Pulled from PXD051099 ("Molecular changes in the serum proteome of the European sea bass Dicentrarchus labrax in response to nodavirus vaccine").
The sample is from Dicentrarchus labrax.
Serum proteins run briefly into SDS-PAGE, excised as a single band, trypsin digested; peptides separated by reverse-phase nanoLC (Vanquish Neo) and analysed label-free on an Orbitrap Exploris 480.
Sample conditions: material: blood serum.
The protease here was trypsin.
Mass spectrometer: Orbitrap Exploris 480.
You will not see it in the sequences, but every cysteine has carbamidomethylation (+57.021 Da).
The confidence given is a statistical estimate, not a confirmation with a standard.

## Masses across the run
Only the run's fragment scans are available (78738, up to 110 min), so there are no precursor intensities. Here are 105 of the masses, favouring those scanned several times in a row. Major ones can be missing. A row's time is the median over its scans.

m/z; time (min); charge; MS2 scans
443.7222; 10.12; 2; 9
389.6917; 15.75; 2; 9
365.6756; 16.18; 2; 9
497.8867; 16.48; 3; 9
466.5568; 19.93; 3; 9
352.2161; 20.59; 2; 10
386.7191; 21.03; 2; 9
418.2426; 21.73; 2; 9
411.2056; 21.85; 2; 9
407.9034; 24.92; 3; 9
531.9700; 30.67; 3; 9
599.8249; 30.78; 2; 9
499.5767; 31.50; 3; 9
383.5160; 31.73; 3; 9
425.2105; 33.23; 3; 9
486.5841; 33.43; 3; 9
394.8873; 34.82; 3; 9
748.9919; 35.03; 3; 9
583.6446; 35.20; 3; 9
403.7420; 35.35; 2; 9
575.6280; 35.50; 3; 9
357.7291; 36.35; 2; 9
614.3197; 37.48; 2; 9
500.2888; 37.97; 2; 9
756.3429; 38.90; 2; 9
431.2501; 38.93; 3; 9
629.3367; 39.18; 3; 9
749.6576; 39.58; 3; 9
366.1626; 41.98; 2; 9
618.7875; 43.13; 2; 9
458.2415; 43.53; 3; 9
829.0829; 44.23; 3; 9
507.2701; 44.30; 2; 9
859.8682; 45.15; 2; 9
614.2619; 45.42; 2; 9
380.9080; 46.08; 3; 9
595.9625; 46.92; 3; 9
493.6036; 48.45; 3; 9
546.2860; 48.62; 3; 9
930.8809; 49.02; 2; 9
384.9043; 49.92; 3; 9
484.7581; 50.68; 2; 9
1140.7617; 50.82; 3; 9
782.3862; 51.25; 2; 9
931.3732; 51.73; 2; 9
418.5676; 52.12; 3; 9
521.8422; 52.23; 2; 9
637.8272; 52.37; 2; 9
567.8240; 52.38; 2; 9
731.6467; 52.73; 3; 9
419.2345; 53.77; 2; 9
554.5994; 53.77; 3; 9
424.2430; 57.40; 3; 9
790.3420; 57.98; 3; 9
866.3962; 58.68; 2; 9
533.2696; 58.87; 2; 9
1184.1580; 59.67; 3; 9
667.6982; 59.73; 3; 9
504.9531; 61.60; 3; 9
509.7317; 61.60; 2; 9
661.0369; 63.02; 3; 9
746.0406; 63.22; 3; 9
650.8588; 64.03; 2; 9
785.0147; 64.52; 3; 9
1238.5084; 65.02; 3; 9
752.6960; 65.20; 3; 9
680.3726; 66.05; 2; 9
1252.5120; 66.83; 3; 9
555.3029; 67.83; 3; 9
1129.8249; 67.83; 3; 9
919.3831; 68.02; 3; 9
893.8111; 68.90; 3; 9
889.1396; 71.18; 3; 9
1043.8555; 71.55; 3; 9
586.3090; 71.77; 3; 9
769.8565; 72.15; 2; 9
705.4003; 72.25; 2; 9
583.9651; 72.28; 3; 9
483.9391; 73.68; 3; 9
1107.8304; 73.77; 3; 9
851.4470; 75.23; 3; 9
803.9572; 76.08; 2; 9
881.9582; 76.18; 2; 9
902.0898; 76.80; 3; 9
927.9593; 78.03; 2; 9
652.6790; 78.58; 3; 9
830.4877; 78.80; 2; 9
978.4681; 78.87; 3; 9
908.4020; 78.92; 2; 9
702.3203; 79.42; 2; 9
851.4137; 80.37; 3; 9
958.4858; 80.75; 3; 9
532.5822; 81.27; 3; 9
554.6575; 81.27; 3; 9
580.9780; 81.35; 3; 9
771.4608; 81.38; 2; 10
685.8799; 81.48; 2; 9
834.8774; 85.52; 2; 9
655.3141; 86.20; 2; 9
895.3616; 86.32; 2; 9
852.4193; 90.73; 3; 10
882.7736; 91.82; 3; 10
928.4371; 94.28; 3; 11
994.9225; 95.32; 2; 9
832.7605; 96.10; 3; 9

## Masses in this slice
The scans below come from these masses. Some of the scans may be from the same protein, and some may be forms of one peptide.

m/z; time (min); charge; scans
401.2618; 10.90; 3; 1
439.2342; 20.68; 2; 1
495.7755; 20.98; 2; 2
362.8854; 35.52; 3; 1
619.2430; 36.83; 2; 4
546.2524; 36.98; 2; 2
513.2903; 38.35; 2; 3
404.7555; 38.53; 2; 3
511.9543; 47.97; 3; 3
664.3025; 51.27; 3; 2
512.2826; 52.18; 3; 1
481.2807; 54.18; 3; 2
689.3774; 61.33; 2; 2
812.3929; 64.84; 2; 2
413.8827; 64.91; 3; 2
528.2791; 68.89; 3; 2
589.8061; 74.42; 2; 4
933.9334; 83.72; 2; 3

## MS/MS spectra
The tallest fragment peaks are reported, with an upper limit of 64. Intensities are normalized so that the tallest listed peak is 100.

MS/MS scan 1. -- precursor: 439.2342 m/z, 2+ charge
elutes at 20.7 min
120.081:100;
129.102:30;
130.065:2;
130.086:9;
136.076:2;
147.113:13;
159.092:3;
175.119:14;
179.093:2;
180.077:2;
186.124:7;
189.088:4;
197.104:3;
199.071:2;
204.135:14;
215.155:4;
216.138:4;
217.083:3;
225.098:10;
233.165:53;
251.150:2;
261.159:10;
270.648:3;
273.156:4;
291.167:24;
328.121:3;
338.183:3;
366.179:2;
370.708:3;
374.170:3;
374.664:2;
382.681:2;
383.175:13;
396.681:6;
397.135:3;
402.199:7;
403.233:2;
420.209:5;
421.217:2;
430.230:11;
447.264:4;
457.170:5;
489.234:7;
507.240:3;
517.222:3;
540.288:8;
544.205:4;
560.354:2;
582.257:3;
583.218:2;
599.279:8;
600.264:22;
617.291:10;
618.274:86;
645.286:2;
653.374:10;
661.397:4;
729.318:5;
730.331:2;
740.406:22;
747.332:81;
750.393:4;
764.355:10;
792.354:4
Ions assigned:
y1 +R 175.119
y3 +LD 403.233
y4 +H 540.288
y4²⁺ 270.648
y5 +L 653.374
y6 +S 740.406
y6²⁺ 370.708
b2 +HS 225.098
b3 +L 338.183
a2 197.104
parent-H2O²⁺ 430.230
Peptide: HSLHLDR, 65%
Protein: Insulin-like growth factor binding protein, acid labile subunit (A0A8C4ISS9), if the peptide is right

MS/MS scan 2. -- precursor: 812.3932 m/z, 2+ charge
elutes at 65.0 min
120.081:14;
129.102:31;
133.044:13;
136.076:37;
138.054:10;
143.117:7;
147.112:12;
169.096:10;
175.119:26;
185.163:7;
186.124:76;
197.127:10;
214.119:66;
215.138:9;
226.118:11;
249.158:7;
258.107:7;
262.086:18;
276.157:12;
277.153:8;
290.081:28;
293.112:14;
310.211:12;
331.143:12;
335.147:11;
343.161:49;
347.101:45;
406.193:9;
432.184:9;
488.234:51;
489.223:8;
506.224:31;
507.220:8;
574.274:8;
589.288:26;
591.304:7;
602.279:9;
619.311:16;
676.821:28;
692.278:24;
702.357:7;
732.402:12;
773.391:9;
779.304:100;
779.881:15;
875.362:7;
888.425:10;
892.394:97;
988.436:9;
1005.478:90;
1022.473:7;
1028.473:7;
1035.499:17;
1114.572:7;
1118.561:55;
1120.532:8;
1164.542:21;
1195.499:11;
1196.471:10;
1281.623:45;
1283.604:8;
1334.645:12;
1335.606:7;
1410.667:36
Ions assigned:
y1 +R 175.119
y2 +C 335.147
y5 +NNE 692.278
y6 +S 779.304
y7 +L 892.394
y8 +L 1005.478
y9 +L 1118.561
y10 +Y 1281.623
y11 +E 1410.667
b2 +NV 214.119
b3 +E 343.161
b4 +Y 506.224
b5 +L 619.311
y7-NH3 875.362
b5-NH3 602.279
a2 186.124
int(YL-CO) 249.158
int(YL) 277.153
int(EY) 293.112
imm C(cam) 133.044
imm Y 136.076
Peptide: NVEYLLLSNNECR, 99%
Protein: Insulin-like growth factor binding protein, acid labile subunit (A0A8C4ISS9)
Likely interfering peptide: CEGIEFDAITPDEK/2 at m/z 812.36, with y1 147.112, y2 276.157, b2 290.081, b3 347.101, y4 488.234, y8 888.425, y9 1035.499, y10 1164.542, y12 1334.645

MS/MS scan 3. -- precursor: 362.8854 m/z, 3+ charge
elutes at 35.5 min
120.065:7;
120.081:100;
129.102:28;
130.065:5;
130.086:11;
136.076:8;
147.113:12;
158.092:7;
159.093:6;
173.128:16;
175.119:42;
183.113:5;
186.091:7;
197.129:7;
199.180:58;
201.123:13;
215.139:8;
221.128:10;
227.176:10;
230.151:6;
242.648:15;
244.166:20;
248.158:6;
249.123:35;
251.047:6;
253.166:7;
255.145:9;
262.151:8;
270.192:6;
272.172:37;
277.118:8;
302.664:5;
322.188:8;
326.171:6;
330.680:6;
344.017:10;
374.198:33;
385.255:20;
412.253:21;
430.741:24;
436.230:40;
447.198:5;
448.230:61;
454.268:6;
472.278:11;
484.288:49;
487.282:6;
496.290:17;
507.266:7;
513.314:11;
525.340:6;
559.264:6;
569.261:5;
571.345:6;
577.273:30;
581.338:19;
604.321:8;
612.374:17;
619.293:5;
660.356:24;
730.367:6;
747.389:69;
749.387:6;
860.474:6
Ions assigned:
y1 +K 147.113
y5 660.356
y5²⁺ 330.680
y6 +S 747.389
y6²⁺ 374.198
y7 +L 860.474
y7²⁺ 430.741
y8²⁺ +L 487.282
b2 +LL 227.176
y1-H2O 129.102
y1-NH3 130.086
y6-NH3 730.367
a2 199.180
imm W 159.093
Peptide: LLLSGNRWK, 99%
Protein: Insulin-like growth factor binding protein, acid labile subunit (A0A8C4ISS9)
Likely interfering peptide: LRVDPANFR/3 at m/z 363.20, with y1 175.119, b2 270.192, y2 322.188, y3 436.230, b4 484.288, y4 507.266, b5 581.338, y5 604.321

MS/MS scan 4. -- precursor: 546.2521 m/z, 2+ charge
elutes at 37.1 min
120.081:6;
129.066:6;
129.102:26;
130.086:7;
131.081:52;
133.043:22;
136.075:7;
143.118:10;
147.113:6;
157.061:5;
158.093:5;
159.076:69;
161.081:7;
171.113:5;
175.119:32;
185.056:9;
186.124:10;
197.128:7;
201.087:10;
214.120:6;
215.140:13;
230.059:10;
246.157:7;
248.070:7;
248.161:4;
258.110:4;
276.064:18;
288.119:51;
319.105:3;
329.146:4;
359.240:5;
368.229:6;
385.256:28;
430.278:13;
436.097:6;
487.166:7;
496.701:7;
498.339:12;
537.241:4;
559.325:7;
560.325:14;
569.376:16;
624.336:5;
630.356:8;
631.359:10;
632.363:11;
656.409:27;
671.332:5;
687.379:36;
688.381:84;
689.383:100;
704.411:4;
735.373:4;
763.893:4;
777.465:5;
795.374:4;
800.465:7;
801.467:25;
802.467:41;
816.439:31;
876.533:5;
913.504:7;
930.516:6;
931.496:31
Ions assigned:
y1 +R 175.119
y3 +PL 385.256
y4 +L 498.339
y5 +A 569.376
y6 +S 656.409
y7 +C 816.439
b2 +CD 276.064
b3 +C 436.097
y1-NH3 158.093
y3-NH3 368.229
a1 133.043
a2 248.070
int(CSA) 319.105
Peptide: CDCSALPLR, 99%
Protein: Insulin-like growth factor binding protein, acid labile subunit (A0A8C4ISS9)

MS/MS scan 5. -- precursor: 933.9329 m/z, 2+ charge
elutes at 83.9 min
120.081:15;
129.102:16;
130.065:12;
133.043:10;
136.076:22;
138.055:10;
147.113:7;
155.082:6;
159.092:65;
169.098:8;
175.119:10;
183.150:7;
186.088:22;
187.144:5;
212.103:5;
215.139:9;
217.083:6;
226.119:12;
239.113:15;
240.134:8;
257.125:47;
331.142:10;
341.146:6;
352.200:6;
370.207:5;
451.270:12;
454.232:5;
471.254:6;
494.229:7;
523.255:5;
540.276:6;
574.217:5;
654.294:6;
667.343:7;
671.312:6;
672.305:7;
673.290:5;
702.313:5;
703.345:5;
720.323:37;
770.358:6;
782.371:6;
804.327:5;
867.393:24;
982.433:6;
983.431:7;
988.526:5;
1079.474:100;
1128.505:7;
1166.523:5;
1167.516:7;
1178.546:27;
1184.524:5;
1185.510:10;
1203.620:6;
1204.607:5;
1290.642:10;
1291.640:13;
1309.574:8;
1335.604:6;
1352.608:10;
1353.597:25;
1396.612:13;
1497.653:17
Ions assigned:
y1 +K 147.113
y4 +SME 494.229
y6 +PE 720.323
y7 +F 867.393
y8 +D 982.433
y9 +P 1079.474
y10 +V 1178.546
y11 +M 1309.574
y12 +S 1396.612
y13 +T 1497.653
b2 +AN 186.088
b3 +A 257.125
b4 +L 370.207
b5 +T 471.254
y1-H2O 129.102
y6-H2O 702.313
b3-H2O 239.113
b4-H2O 352.200
b5-NH3 454.232
b6-H2O 540.276
b7-H2O 671.312
b7-NH3 672.305
int(LT-CO) 187.144
int(LT) 215.139
int(ES) 217.083
int(PESME) 574.217
imm F 120.081
y8 M+1 983.431
Peptide: ANALTSMVPDFPESMEK, 99%
Protein: Insulin-like growth factor binding protein, acid labile subunit (A0A8C4ISS9)
Likely interfering peptide: AVCMLSNTTAIAEAWAR/2 at m/z 932.96, with y1 175.119, b3 331.142, y9 988.526, y11 1203.620, y12 1290.642

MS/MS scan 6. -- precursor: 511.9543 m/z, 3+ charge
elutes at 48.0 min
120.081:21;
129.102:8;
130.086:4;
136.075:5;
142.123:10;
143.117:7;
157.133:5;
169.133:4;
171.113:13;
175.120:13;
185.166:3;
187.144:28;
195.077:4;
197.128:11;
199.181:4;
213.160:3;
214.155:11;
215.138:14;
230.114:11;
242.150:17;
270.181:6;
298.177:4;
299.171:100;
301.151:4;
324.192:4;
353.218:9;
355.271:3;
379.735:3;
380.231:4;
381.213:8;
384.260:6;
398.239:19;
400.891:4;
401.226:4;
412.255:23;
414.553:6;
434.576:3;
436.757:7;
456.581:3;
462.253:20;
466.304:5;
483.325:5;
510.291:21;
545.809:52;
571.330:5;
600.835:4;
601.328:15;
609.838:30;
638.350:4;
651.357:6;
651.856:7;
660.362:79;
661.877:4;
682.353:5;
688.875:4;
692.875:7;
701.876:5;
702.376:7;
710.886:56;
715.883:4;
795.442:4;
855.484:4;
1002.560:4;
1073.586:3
Ions assigned:
y1 +R 175.120
y7²⁺ 379.735
y8²⁺ +N 436.757
y9²⁺ +F 510.291
y10²⁺ +A 545.809
y11²⁺ +Q 609.838
y12²⁺ +T 660.362
y13²⁺ +T 710.886
b2 +IT 215.138
y5-NH3 571.330
y8-NH3 855.484
y10-NH3 1073.586
y11-H2O²⁺ 600.835
y11-NH3²⁺ 601.328
y12-H2O²⁺ 651.357
y13-H2O²⁺ 701.876
y13-NH3²⁺ 702.376
b2-H2O 197.128
b3-H2O 298.177
a2 187.144
int(GL-CO) 143.117
int(GL) 171.113
int(TQ) 230.114
int(TQA) 301.151
imm F 120.081
y12-H2O²⁺ M+1 651.856
Peptide: ITTQAFNGLSGLRR, 99%
Protein: Insulin-like growth factor binding protein, acid labile subunit (A0A8C4ISS9)

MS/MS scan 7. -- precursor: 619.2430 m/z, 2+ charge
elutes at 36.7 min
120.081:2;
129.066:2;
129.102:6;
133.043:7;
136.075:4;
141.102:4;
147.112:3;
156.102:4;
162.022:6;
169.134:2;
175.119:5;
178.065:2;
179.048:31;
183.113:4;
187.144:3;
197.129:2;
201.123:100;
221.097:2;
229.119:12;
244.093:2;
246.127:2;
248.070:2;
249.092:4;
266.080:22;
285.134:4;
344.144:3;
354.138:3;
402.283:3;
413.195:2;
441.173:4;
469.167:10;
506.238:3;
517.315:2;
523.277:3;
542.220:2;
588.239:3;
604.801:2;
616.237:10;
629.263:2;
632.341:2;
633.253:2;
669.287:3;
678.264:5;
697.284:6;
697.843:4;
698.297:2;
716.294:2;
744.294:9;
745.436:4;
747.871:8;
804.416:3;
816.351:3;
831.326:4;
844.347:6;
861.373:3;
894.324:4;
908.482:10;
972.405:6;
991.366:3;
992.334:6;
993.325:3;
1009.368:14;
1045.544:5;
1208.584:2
Ions assigned:
y1 +C 179.048
y2 +S 266.080
y5 +HFQ 678.264
y8 +DSE 1009.368
b2 +DI 229.119
b3 +D 344.144
b6 +SEH 697.284
b7 +F 844.347
b8 +Q 972.405
y2-H2O 248.070
y8-H2O 991.366
y8-NH3 992.334
a2 201.123
a6 669.287
a7 816.351
int(HF) 285.134
int(SEH) 354.138
int(HFQ) 413.195
int(DSEH) 469.167
imm F 120.081
imm C(cam) 133.043
Peptide: DIDSEHFQSC, 99%
Protein: Insulin-like growth factor binding protein, acid labile subunit (A0A8C4ISS9)

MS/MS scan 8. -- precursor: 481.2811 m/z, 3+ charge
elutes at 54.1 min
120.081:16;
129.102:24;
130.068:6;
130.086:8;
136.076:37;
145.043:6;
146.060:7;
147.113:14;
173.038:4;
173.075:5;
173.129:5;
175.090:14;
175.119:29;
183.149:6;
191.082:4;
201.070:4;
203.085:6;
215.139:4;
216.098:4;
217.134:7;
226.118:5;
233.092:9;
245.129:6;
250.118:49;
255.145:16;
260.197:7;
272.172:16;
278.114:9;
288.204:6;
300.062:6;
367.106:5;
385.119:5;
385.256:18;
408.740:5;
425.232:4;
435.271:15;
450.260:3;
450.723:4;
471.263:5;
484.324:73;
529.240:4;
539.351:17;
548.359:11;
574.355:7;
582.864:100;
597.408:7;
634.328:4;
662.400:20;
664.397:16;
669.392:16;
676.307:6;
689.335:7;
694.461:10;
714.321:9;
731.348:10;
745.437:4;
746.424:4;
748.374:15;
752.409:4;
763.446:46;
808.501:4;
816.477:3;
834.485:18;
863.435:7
Ions assigned:
y1 +R 175.119
y2 +P 272.172
y3 +I 385.256
y4 +V 484.324
y5 +L 597.408
y6 +P 694.461
y7 +N 808.501
y9²⁺ +LR 539.351
y10²⁺ +S 582.864
y11²⁺ +Y 664.397
b2 +NY 278.114
b5 +SLR 634.328
b6 +N 748.374
y2-NH3 255.145
y10-NH3²⁺ 574.355
b6-NH3 731.348
a2 250.118
imm Y 136.076
Peptide: NYSLRNPLVIPR, 99%
Protein: Insulin-like growth factor binding protein, acid labile subunit (A0A8C4ISS9)

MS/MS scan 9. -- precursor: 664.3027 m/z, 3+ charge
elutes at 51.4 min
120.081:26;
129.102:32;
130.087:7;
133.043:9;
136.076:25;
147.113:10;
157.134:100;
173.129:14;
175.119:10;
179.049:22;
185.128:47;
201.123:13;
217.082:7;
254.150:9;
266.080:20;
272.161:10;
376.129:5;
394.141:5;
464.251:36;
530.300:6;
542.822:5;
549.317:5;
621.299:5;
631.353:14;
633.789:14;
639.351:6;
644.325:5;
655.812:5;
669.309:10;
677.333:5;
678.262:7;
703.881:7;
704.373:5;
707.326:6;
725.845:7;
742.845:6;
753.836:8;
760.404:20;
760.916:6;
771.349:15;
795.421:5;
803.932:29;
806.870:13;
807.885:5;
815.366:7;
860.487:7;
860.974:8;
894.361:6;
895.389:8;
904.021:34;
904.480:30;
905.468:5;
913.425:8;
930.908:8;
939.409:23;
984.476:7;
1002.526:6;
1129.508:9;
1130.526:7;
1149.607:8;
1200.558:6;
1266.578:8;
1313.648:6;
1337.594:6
Against scan 7, the neutral mass is about 753.41 Da heavier. Shared peaks include that scan's y1, y2 and y5.
Ions assigned:
y1 +C 179.049
y2 +S 266.080
y3 +Q 394.141
y5 +HF 678.262
y12²⁺ 753.836
y16²⁺ 939.409
b2 +LA 185.128
b13²⁺ 725.845
y3-H2O 376.129
a2 157.134
imm F 120.081
imm C(cam) 133.043
Peptide: LAGQDLRDIDSEHFQSC, 98%
Protein: Insulin-like growth factor binding protein, acid labile subunit (A0A8C4ISS9)

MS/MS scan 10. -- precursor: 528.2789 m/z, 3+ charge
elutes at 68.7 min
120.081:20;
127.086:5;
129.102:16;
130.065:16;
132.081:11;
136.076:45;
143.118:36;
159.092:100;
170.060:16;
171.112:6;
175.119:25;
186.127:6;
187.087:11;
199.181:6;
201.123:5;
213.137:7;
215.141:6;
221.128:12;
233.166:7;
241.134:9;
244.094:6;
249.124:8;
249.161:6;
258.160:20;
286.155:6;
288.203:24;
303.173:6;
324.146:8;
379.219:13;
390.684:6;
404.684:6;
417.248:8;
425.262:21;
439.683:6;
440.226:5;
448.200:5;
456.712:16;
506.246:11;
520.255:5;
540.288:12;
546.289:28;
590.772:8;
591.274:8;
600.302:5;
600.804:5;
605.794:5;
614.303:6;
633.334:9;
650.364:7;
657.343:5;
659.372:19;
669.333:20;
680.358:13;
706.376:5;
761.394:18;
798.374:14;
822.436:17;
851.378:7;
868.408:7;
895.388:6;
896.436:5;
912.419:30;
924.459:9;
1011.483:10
Ions assigned:
y1 +R 175.119
y2 +L 288.203
y3 +E 417.248
y4 +E 546.289
y5 +L 659.372
y6 +Y 822.436
b2 +TF 249.124
b4 +RD 520.255
b5 +L 633.334
b6 +Q 761.394
b7 +Y 924.459
a2 221.128
imm F 120.081
imm Y 136.076
Peptide: TFRDLQYLEELR, 99%
Protein: Insulin-like growth factor binding protein, acid labile subunit (A0A8C4ISS9)

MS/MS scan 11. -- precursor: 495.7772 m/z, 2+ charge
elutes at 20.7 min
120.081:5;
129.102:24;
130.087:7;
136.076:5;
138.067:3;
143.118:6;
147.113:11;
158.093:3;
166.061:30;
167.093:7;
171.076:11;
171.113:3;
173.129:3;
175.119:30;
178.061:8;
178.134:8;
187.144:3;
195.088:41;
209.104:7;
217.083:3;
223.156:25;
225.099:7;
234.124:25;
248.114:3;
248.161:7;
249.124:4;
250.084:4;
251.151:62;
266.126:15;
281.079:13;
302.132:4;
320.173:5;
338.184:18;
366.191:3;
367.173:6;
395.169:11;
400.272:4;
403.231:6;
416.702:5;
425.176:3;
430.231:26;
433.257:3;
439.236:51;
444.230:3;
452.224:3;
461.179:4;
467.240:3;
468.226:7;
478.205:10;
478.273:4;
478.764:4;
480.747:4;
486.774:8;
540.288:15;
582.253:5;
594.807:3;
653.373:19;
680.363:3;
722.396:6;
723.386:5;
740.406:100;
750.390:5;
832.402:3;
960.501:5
Ions assigned:
y1 +R 175.119
y3 +LD 403.231
y4 +H 540.288
y5 +L 653.373
y6 +S 740.406
y7²⁺ +H 439.236
b2 +LH 251.151
b3 +S 338.184
y1-NH3 158.093
y6-H2O 722.396
y6-NH3 723.386
y7-H2O²⁺ 430.231
b3-H2O 320.173
b4-H2O 433.257
a2 223.156
parent-H2O²⁺ 486.774
int(HS) 225.099
Peptide: LHSLHLDR, 99%
Protein: Insulin-like growth factor binding protein, acid labile subunit (A0A8C4ISS9)

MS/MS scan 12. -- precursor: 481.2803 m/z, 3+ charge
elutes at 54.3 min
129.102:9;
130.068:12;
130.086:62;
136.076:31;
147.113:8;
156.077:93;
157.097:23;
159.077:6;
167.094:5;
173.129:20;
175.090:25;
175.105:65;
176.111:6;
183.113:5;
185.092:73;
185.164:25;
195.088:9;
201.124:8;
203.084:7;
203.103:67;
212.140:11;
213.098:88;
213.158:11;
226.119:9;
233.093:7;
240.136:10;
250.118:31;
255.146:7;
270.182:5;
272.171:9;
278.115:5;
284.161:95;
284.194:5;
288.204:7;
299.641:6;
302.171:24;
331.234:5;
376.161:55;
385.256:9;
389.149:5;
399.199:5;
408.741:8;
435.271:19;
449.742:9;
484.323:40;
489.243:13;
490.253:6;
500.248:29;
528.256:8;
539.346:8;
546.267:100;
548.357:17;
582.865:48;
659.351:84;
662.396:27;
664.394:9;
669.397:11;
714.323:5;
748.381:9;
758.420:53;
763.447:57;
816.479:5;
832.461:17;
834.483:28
The same precursor as scan 8 and at about the same time. Shared peaks include that scan's b2, b6, y2, y3, y4, y9²⁺, y10²⁺ and y11²⁺.
Ions assigned:
y2 +PR 272.171
y3 +I 385.256
y4 +V 484.323
y9²⁺ 539.346
y10²⁺ +S 582.865
y11²⁺ +Y 664.394
b2 +NY 278.115
b6 748.381
y2-NH3 255.146
a2 250.118
imm Y 136.076
Peptide: NYSLRNPLVIPR, 90%
Protein: Insulin-like growth factor binding protein, acid labile subunit (A0A8C4ISS9)

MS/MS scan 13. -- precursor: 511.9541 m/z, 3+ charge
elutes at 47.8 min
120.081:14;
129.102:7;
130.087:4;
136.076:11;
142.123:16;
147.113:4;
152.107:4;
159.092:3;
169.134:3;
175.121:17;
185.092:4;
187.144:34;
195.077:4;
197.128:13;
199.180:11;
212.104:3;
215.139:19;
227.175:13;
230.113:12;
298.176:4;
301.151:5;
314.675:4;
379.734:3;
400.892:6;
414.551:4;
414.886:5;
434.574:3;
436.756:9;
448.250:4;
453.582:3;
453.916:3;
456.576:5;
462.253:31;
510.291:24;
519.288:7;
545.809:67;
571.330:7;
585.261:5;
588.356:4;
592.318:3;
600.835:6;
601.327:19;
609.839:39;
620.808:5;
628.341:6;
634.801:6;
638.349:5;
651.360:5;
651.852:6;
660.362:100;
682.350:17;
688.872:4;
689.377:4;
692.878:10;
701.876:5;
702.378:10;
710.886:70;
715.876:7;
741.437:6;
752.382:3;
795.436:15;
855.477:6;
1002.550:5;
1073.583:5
Same precursor as scan 6 and at about the same time. The peaks in common include scan 6's y1, y7²⁺, y8²⁺, y9²⁺, y10²⁺, y11²⁺, y12²⁺ and y13²⁺.
Ions assigned:
y1 +R 175.121
y5 588.356
y7²⁺ +GL 379.734
y8²⁺ +N 436.756
y9²⁺ +F 510.291
y10²⁺ +A 545.809
y11²⁺ +Q 609.839
y12²⁺ +T 660.362
y13²⁺ +T 710.886
b2 +IT 215.139
y5-NH3 571.330
y7-NH3 741.437
y8-NH3 855.477
y9-NH3 1002.550
y10-NH3 1073.583
y11-H2O²⁺ 600.835
y11-NH3²⁺ 601.327
y12-H2O²⁺ 651.360
y12-NH3²⁺ 651.852
y13-H2O²⁺ 701.876
y13-NH3²⁺ 702.378
b2-H2O 197.128
b3-H2O 298.176
a2 187.144
int(TQ-H2O) 212.104
int(TQ) 230.113
int(TQA) 301.151
imm F 120.081
Peptide: ITTQAFNGLSGLRR, 99%
Protein: Insulin-like growth factor binding protein, acid labile subunit (A0A8C4ISS9)

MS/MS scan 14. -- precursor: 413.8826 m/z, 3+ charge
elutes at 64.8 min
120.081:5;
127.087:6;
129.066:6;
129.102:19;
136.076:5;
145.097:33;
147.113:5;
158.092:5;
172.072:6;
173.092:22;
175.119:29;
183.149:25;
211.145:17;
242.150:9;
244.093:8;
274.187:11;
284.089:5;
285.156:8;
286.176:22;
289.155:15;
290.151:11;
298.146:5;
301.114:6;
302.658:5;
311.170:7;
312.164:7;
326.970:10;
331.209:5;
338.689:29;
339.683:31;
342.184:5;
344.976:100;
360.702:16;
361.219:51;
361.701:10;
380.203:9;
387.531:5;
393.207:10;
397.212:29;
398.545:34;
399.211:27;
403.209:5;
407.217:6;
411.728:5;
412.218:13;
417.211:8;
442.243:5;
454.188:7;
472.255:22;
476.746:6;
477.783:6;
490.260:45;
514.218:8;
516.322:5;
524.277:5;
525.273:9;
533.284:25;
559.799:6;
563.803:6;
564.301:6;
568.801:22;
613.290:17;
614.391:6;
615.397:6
Ions assigned: no assignments
Peptide: no peptide assigned

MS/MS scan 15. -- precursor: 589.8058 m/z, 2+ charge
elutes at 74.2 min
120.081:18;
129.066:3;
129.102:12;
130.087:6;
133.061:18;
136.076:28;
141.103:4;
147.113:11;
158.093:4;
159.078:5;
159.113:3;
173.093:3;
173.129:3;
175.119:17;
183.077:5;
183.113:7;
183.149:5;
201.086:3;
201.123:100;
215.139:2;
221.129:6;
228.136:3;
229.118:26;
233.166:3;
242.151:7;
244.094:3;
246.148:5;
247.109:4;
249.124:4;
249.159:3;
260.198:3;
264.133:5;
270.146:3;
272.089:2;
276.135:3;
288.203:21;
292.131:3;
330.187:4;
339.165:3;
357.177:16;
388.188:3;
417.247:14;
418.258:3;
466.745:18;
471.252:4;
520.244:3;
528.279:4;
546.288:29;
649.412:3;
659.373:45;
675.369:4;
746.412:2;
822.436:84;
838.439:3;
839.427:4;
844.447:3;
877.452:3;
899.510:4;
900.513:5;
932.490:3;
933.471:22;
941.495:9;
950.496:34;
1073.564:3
Relative to scan 10, this peptide measures about 404.22 Da lighter. Recurring here: scan 10's y1, y2, y3, y4, y5 and y6. Moved by the same mass: scan 10's b5 to 229.118 (b2 here), b6 to 357.177 (b3 here), b7 to 520.244 (b4 here).
Ions assigned:
y1 +R 175.119
y2 +L 288.203
y3 +E 417.247
y4 +E 546.288
y5 +L 659.373
y5²⁺ 330.187
y6 +Y 822.436
y7 +Q 950.496
b2 +DL 229.118
b3 +Q 357.177
b4 +Y 520.244
y1-NH3 158.093
y4-H2O 528.279
y7-H2O 932.490
y7-NH3 933.471
y7-H2O²⁺ 466.745
b3-H2O 339.165
a2 201.123
int(LQ) 242.151
int(QY-CO) 264.133
int(QY) 292.131
imm Y 136.076
Peptide: DLQYLEELR, 99%
Protein: Insulin-like growth factor binding protein, acid labile subunit (A0A8C4ISS9)

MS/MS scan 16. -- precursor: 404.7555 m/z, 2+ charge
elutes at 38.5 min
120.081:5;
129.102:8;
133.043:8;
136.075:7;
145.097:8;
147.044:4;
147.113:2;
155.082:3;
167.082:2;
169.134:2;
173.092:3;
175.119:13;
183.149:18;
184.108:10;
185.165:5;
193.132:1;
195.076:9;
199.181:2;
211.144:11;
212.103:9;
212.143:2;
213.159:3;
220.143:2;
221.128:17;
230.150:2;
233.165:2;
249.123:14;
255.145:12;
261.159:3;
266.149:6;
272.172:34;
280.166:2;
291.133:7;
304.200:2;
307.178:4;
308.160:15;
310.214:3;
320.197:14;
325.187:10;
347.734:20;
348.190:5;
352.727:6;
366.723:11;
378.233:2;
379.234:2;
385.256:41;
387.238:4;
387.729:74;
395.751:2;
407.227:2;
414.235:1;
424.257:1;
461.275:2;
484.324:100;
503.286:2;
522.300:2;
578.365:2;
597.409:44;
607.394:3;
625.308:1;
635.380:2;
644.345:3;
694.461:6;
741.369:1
Compared with scan 12, the neutral mass is about 633.32 Da lighter. Recurring here: that scan's y2, y3 and y4. Shifted by that mass, divided by the ion's charge: scan 12's y11²⁺ to 347.734 (y6²⁺ here).
Ions assigned:
y1 +R 175.119
y2 +P 272.172
y3 +I 385.256
y4 +V 484.324
y5 +L 597.409
y6 +P 694.461
y6²⁺ 347.734
b2 +NP 212.103
b3 +L 325.187
b4 +V 424.257
y2-NH3 255.145
b2-NH3 195.076
b3-H2O 307.178
b3-NH3 308.160
b4-NH3 407.227
a2 184.108
parent-H2O²⁺ 395.751
int(PL-CO) 183.149
int(LV-CO) 185.165
int(PL) 211.144
int(LV) 213.159
int(PLV) 310.214
Peptide: NPLVIPR, 99%
Protein: Insulin-like growth factor binding protein, acid labile subunit (A0A8C4ISS9)

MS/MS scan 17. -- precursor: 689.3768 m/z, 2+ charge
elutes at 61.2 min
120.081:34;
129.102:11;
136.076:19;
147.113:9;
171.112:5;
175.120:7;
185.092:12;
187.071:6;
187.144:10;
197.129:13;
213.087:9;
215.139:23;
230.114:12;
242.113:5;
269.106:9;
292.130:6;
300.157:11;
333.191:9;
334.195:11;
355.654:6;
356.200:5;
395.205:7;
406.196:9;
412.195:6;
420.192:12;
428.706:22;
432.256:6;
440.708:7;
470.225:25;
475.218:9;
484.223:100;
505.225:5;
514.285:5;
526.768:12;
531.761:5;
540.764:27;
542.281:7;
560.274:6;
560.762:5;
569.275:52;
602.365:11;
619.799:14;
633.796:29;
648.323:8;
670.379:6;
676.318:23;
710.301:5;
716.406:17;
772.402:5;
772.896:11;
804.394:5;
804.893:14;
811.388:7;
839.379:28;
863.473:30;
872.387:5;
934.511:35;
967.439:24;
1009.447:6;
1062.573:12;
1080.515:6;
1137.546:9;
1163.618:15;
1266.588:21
Compared with scan 13, this peptide measures about 156.10 Da lighter. Shared peaks include scan 13's b2 and y1. Moved by the same mass: scan 13's y5 to 432.256 (y4 here).
Ions assigned:
y1 +R 175.120
y4 +SGL 432.256
y6 +GL 602.365
y7 +N 716.406
y8 +F 863.473
y9 +A 934.511
y10 +Q 1062.573
y11 +T 1163.618
b2 +IT 215.139
b2-H2O 197.129
a2 187.144
imm F 120.081
Peptide: ITTQAFNGLSGLR, 99%
Protein: Insulin-like growth factor binding protein, acid labile subunit (A0A8C4ISS9)

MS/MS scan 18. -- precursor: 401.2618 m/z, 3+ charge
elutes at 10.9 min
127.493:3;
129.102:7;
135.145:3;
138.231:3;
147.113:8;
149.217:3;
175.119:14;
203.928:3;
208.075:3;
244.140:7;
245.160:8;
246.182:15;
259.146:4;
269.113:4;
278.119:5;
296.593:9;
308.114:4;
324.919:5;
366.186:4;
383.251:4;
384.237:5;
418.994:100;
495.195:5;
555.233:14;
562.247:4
Ions assigned: no assignments
Peptide: no reliable match

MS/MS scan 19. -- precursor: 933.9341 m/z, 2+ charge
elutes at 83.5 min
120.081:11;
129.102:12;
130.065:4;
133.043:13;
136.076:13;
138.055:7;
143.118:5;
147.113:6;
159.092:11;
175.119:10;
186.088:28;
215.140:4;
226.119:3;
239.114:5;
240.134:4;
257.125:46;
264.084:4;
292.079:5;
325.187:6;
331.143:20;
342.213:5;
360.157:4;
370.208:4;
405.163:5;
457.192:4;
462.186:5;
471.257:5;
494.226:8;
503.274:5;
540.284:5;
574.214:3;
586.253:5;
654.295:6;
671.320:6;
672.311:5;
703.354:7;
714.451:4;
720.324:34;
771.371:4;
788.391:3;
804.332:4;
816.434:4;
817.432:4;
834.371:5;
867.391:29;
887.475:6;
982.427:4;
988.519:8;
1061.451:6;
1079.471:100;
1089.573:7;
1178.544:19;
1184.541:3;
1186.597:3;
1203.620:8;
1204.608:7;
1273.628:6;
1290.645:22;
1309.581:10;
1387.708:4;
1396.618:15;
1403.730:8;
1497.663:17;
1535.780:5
The same precursor as scan 5 and at about the same time. Recurring here: that scan's y6, y7, y8, y9, y10, y11, y12 and y13.
Ions assigned:
y1 +K 147.113
y4 +SME 494.226
y6 +PE 720.324
y7 +F 867.391
y8 +D 982.427
y9 +P 1079.471
y10 +V 1178.544
y11 +M 1309.581
y12 +S 1396.618
y13 +T 1497.663
b2 +AN 186.088
b3 +A 257.125
b4 +L 370.208
b5 +T 471.257
b8 +SMV 788.391
y1-H2O 129.102
b3-H2O 239.114
b7-H2O 671.320
b8-NH3 771.371
a4 342.213
int(LT) 215.140
int(PDF) 360.157
int(PESME) 574.214
int(PDFPE) 586.253
imm F 120.081
Peptide: ANALTSMVPDFPESMEK, 99%
Protein: Insulin-like growth factor binding protein, acid labile subunit (A0A8C4ISS9)
Likely interfering peptide: AVCMLSNTTAIAEAWAR/2 at m/z 932.96, with y1 175.119, b3 331.143, b4 462.186, y4 503.274, y6 703.354, y7 816.434, y8 887.475, y9 988.519, y10 1089.573, y11 1203.620, y12 1290.645, y13 1403.730

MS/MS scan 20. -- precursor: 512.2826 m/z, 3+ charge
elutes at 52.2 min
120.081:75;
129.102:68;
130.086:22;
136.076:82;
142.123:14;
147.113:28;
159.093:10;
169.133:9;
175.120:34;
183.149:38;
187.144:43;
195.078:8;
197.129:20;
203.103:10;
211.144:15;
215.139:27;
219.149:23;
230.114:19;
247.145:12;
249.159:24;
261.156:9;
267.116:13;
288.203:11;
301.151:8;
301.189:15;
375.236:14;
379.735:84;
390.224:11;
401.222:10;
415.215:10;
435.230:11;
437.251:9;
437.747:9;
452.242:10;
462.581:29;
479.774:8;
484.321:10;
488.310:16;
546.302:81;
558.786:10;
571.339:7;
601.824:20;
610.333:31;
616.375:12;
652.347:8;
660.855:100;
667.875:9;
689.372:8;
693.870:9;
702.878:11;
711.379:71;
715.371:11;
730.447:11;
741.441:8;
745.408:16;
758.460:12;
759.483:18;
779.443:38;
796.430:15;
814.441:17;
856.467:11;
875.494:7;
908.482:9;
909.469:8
Relative to scan 6, the neutral mass is about 0.98 Da heavier. The peaks in common include scan 6's b2, y1 and y7²⁺. Moved by the same mass, divided by the ion's charge: that scan's y8²⁺ to 437.251, y10²⁺ to 546.302, y11²⁺ to 610.333, y12²⁺ to 660.855, y13²⁺ to 711.379.
Ions assigned:
y1 +R 175.120
y7 758.460
y7²⁺ 379.735
y8²⁺ +N[Deamidated] 437.251
y10²⁺ +AF 546.302
y11²⁺ +Q 610.333
y12²⁺ +T 660.855
y13²⁺ +T 711.379
b2 +IT 215.139
y7-NH3 741.441
y8-NH3 856.467
y11-NH3²⁺ 601.824
y12-NH3²⁺ 652.347
b2-H2O 197.129
a2 187.144
int(TT) 203.103
int(TQ) 230.114
int(TQA) 301.151
imm F 120.081
Peptide: ITTQAFN[Deamidated]GLSGLRR, 99%
Protein: Insulin-like growth factor binding protein, acid labile subunit (A0A8C4ISS9)

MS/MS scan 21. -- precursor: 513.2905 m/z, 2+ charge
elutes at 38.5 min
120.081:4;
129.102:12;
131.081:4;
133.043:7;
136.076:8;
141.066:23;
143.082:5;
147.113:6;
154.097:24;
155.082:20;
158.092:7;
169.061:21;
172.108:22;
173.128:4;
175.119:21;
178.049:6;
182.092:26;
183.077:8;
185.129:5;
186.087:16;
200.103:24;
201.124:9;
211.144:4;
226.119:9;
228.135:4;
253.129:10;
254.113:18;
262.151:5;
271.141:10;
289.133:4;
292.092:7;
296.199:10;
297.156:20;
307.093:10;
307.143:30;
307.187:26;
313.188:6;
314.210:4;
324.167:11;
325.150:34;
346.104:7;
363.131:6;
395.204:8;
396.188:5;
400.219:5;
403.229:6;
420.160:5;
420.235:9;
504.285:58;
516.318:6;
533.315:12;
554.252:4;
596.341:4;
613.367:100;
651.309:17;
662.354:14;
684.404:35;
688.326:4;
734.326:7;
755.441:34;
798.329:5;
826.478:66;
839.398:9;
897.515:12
Ions assigned:
y1 +R 175.119
y8 826.478
y9 +A 897.515
b2 +QA 200.103
b3 +I 313.188
y1-NH3 158.092
b2-H2O 182.092
b2-NH3 183.077
a2 172.108
parent-H2O²⁺ 504.285
Peptide: QAIGPPSSIR, 90%
Protein: Microfibril-associated glycoprotein 3 (LOC127363485, A0A8C4NN64)

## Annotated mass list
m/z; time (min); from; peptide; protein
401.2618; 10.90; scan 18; no label; -
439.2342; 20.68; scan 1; HSLHLDR (uncertain); Insulin-like growth factor binding protein, acid labile subunit (A0A8C4ISS9), if the peptide is right
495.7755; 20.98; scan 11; LHSLHLDR; Insulin-like growth factor binding protein, acid labile subunit (A0A8C4ISS9)
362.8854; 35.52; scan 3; LLLSGNRWK; Insulin-like growth factor binding protein, acid labile subunit (A0A8C4ISS9)
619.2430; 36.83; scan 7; DIDSEHFQSC; Insulin-like growth factor binding protein, acid labile subunit (A0A8C4ISS9)
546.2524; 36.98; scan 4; CDCSALPLR; Insulin-like growth factor binding protein, acid labile subunit (A0A8C4ISS9)
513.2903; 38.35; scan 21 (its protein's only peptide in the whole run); QAIGPPSSIR; Microfibril-associated glycoprotein 3 (A0A8C4NN64) (rests on one peptide)
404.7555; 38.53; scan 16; NPLVIPR; Insulin-like growth factor binding protein, acid labile subunit (A0A8C4ISS9)
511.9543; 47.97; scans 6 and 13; ITTQAFNGLSGLRR; Insulin-like growth factor binding protein, acid labile subunit (A0A8C4ISS9)
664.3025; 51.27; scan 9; LAGQDLRDIDSEHFQSC; Insulin-like growth factor binding protein, acid labile subunit (A0A8C4ISS9)
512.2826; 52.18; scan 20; ITTQAFN[Deamidated]GLSGLRR; Insulin-like growth factor binding protein, acid labile subunit (A0A8C4ISS9)
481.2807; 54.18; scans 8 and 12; NYSLRNPLVIPR; Insulin-like growth factor binding protein, acid labile subunit (A0A8C4ISS9)
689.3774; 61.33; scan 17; ITTQAFNGLSGLR; Insulin-like growth factor binding protein, acid labile subunit (A0A8C4ISS9)
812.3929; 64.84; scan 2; NVEYLLLSNNECR; Insulin-like growth factor binding protein, acid labile subunit (A0A8C4ISS9)
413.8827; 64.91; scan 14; no label; -
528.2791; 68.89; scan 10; TFRDLQYLEELR; Insulin-like growth factor binding protein, acid labile subunit (A0A8C4ISS9)
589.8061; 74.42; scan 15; DLQYLEELR; Insulin-like growth factor binding protein, acid labile subunit (A0A8C4ISS9)
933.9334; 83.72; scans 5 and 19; ANALTSMVPDFPESMEK; Insulin-like growth factor binding protein, acid labile subunit (A0A8C4ISS9)

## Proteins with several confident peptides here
- Scans 2, 3, 4, 5, 6, 7, 8, 9, 10, 11, 12, 13, 15, 16, 17, 19 and 20: 13 peptides of Insulin-like growth factor binding protein, acid labile subunit (A0A8C4ISS9). These scans cover residues 335-346, 414-421, 427-440, 485-497, 518-564 and 593-609 of its 609 residues. Scan 1 may belong here too.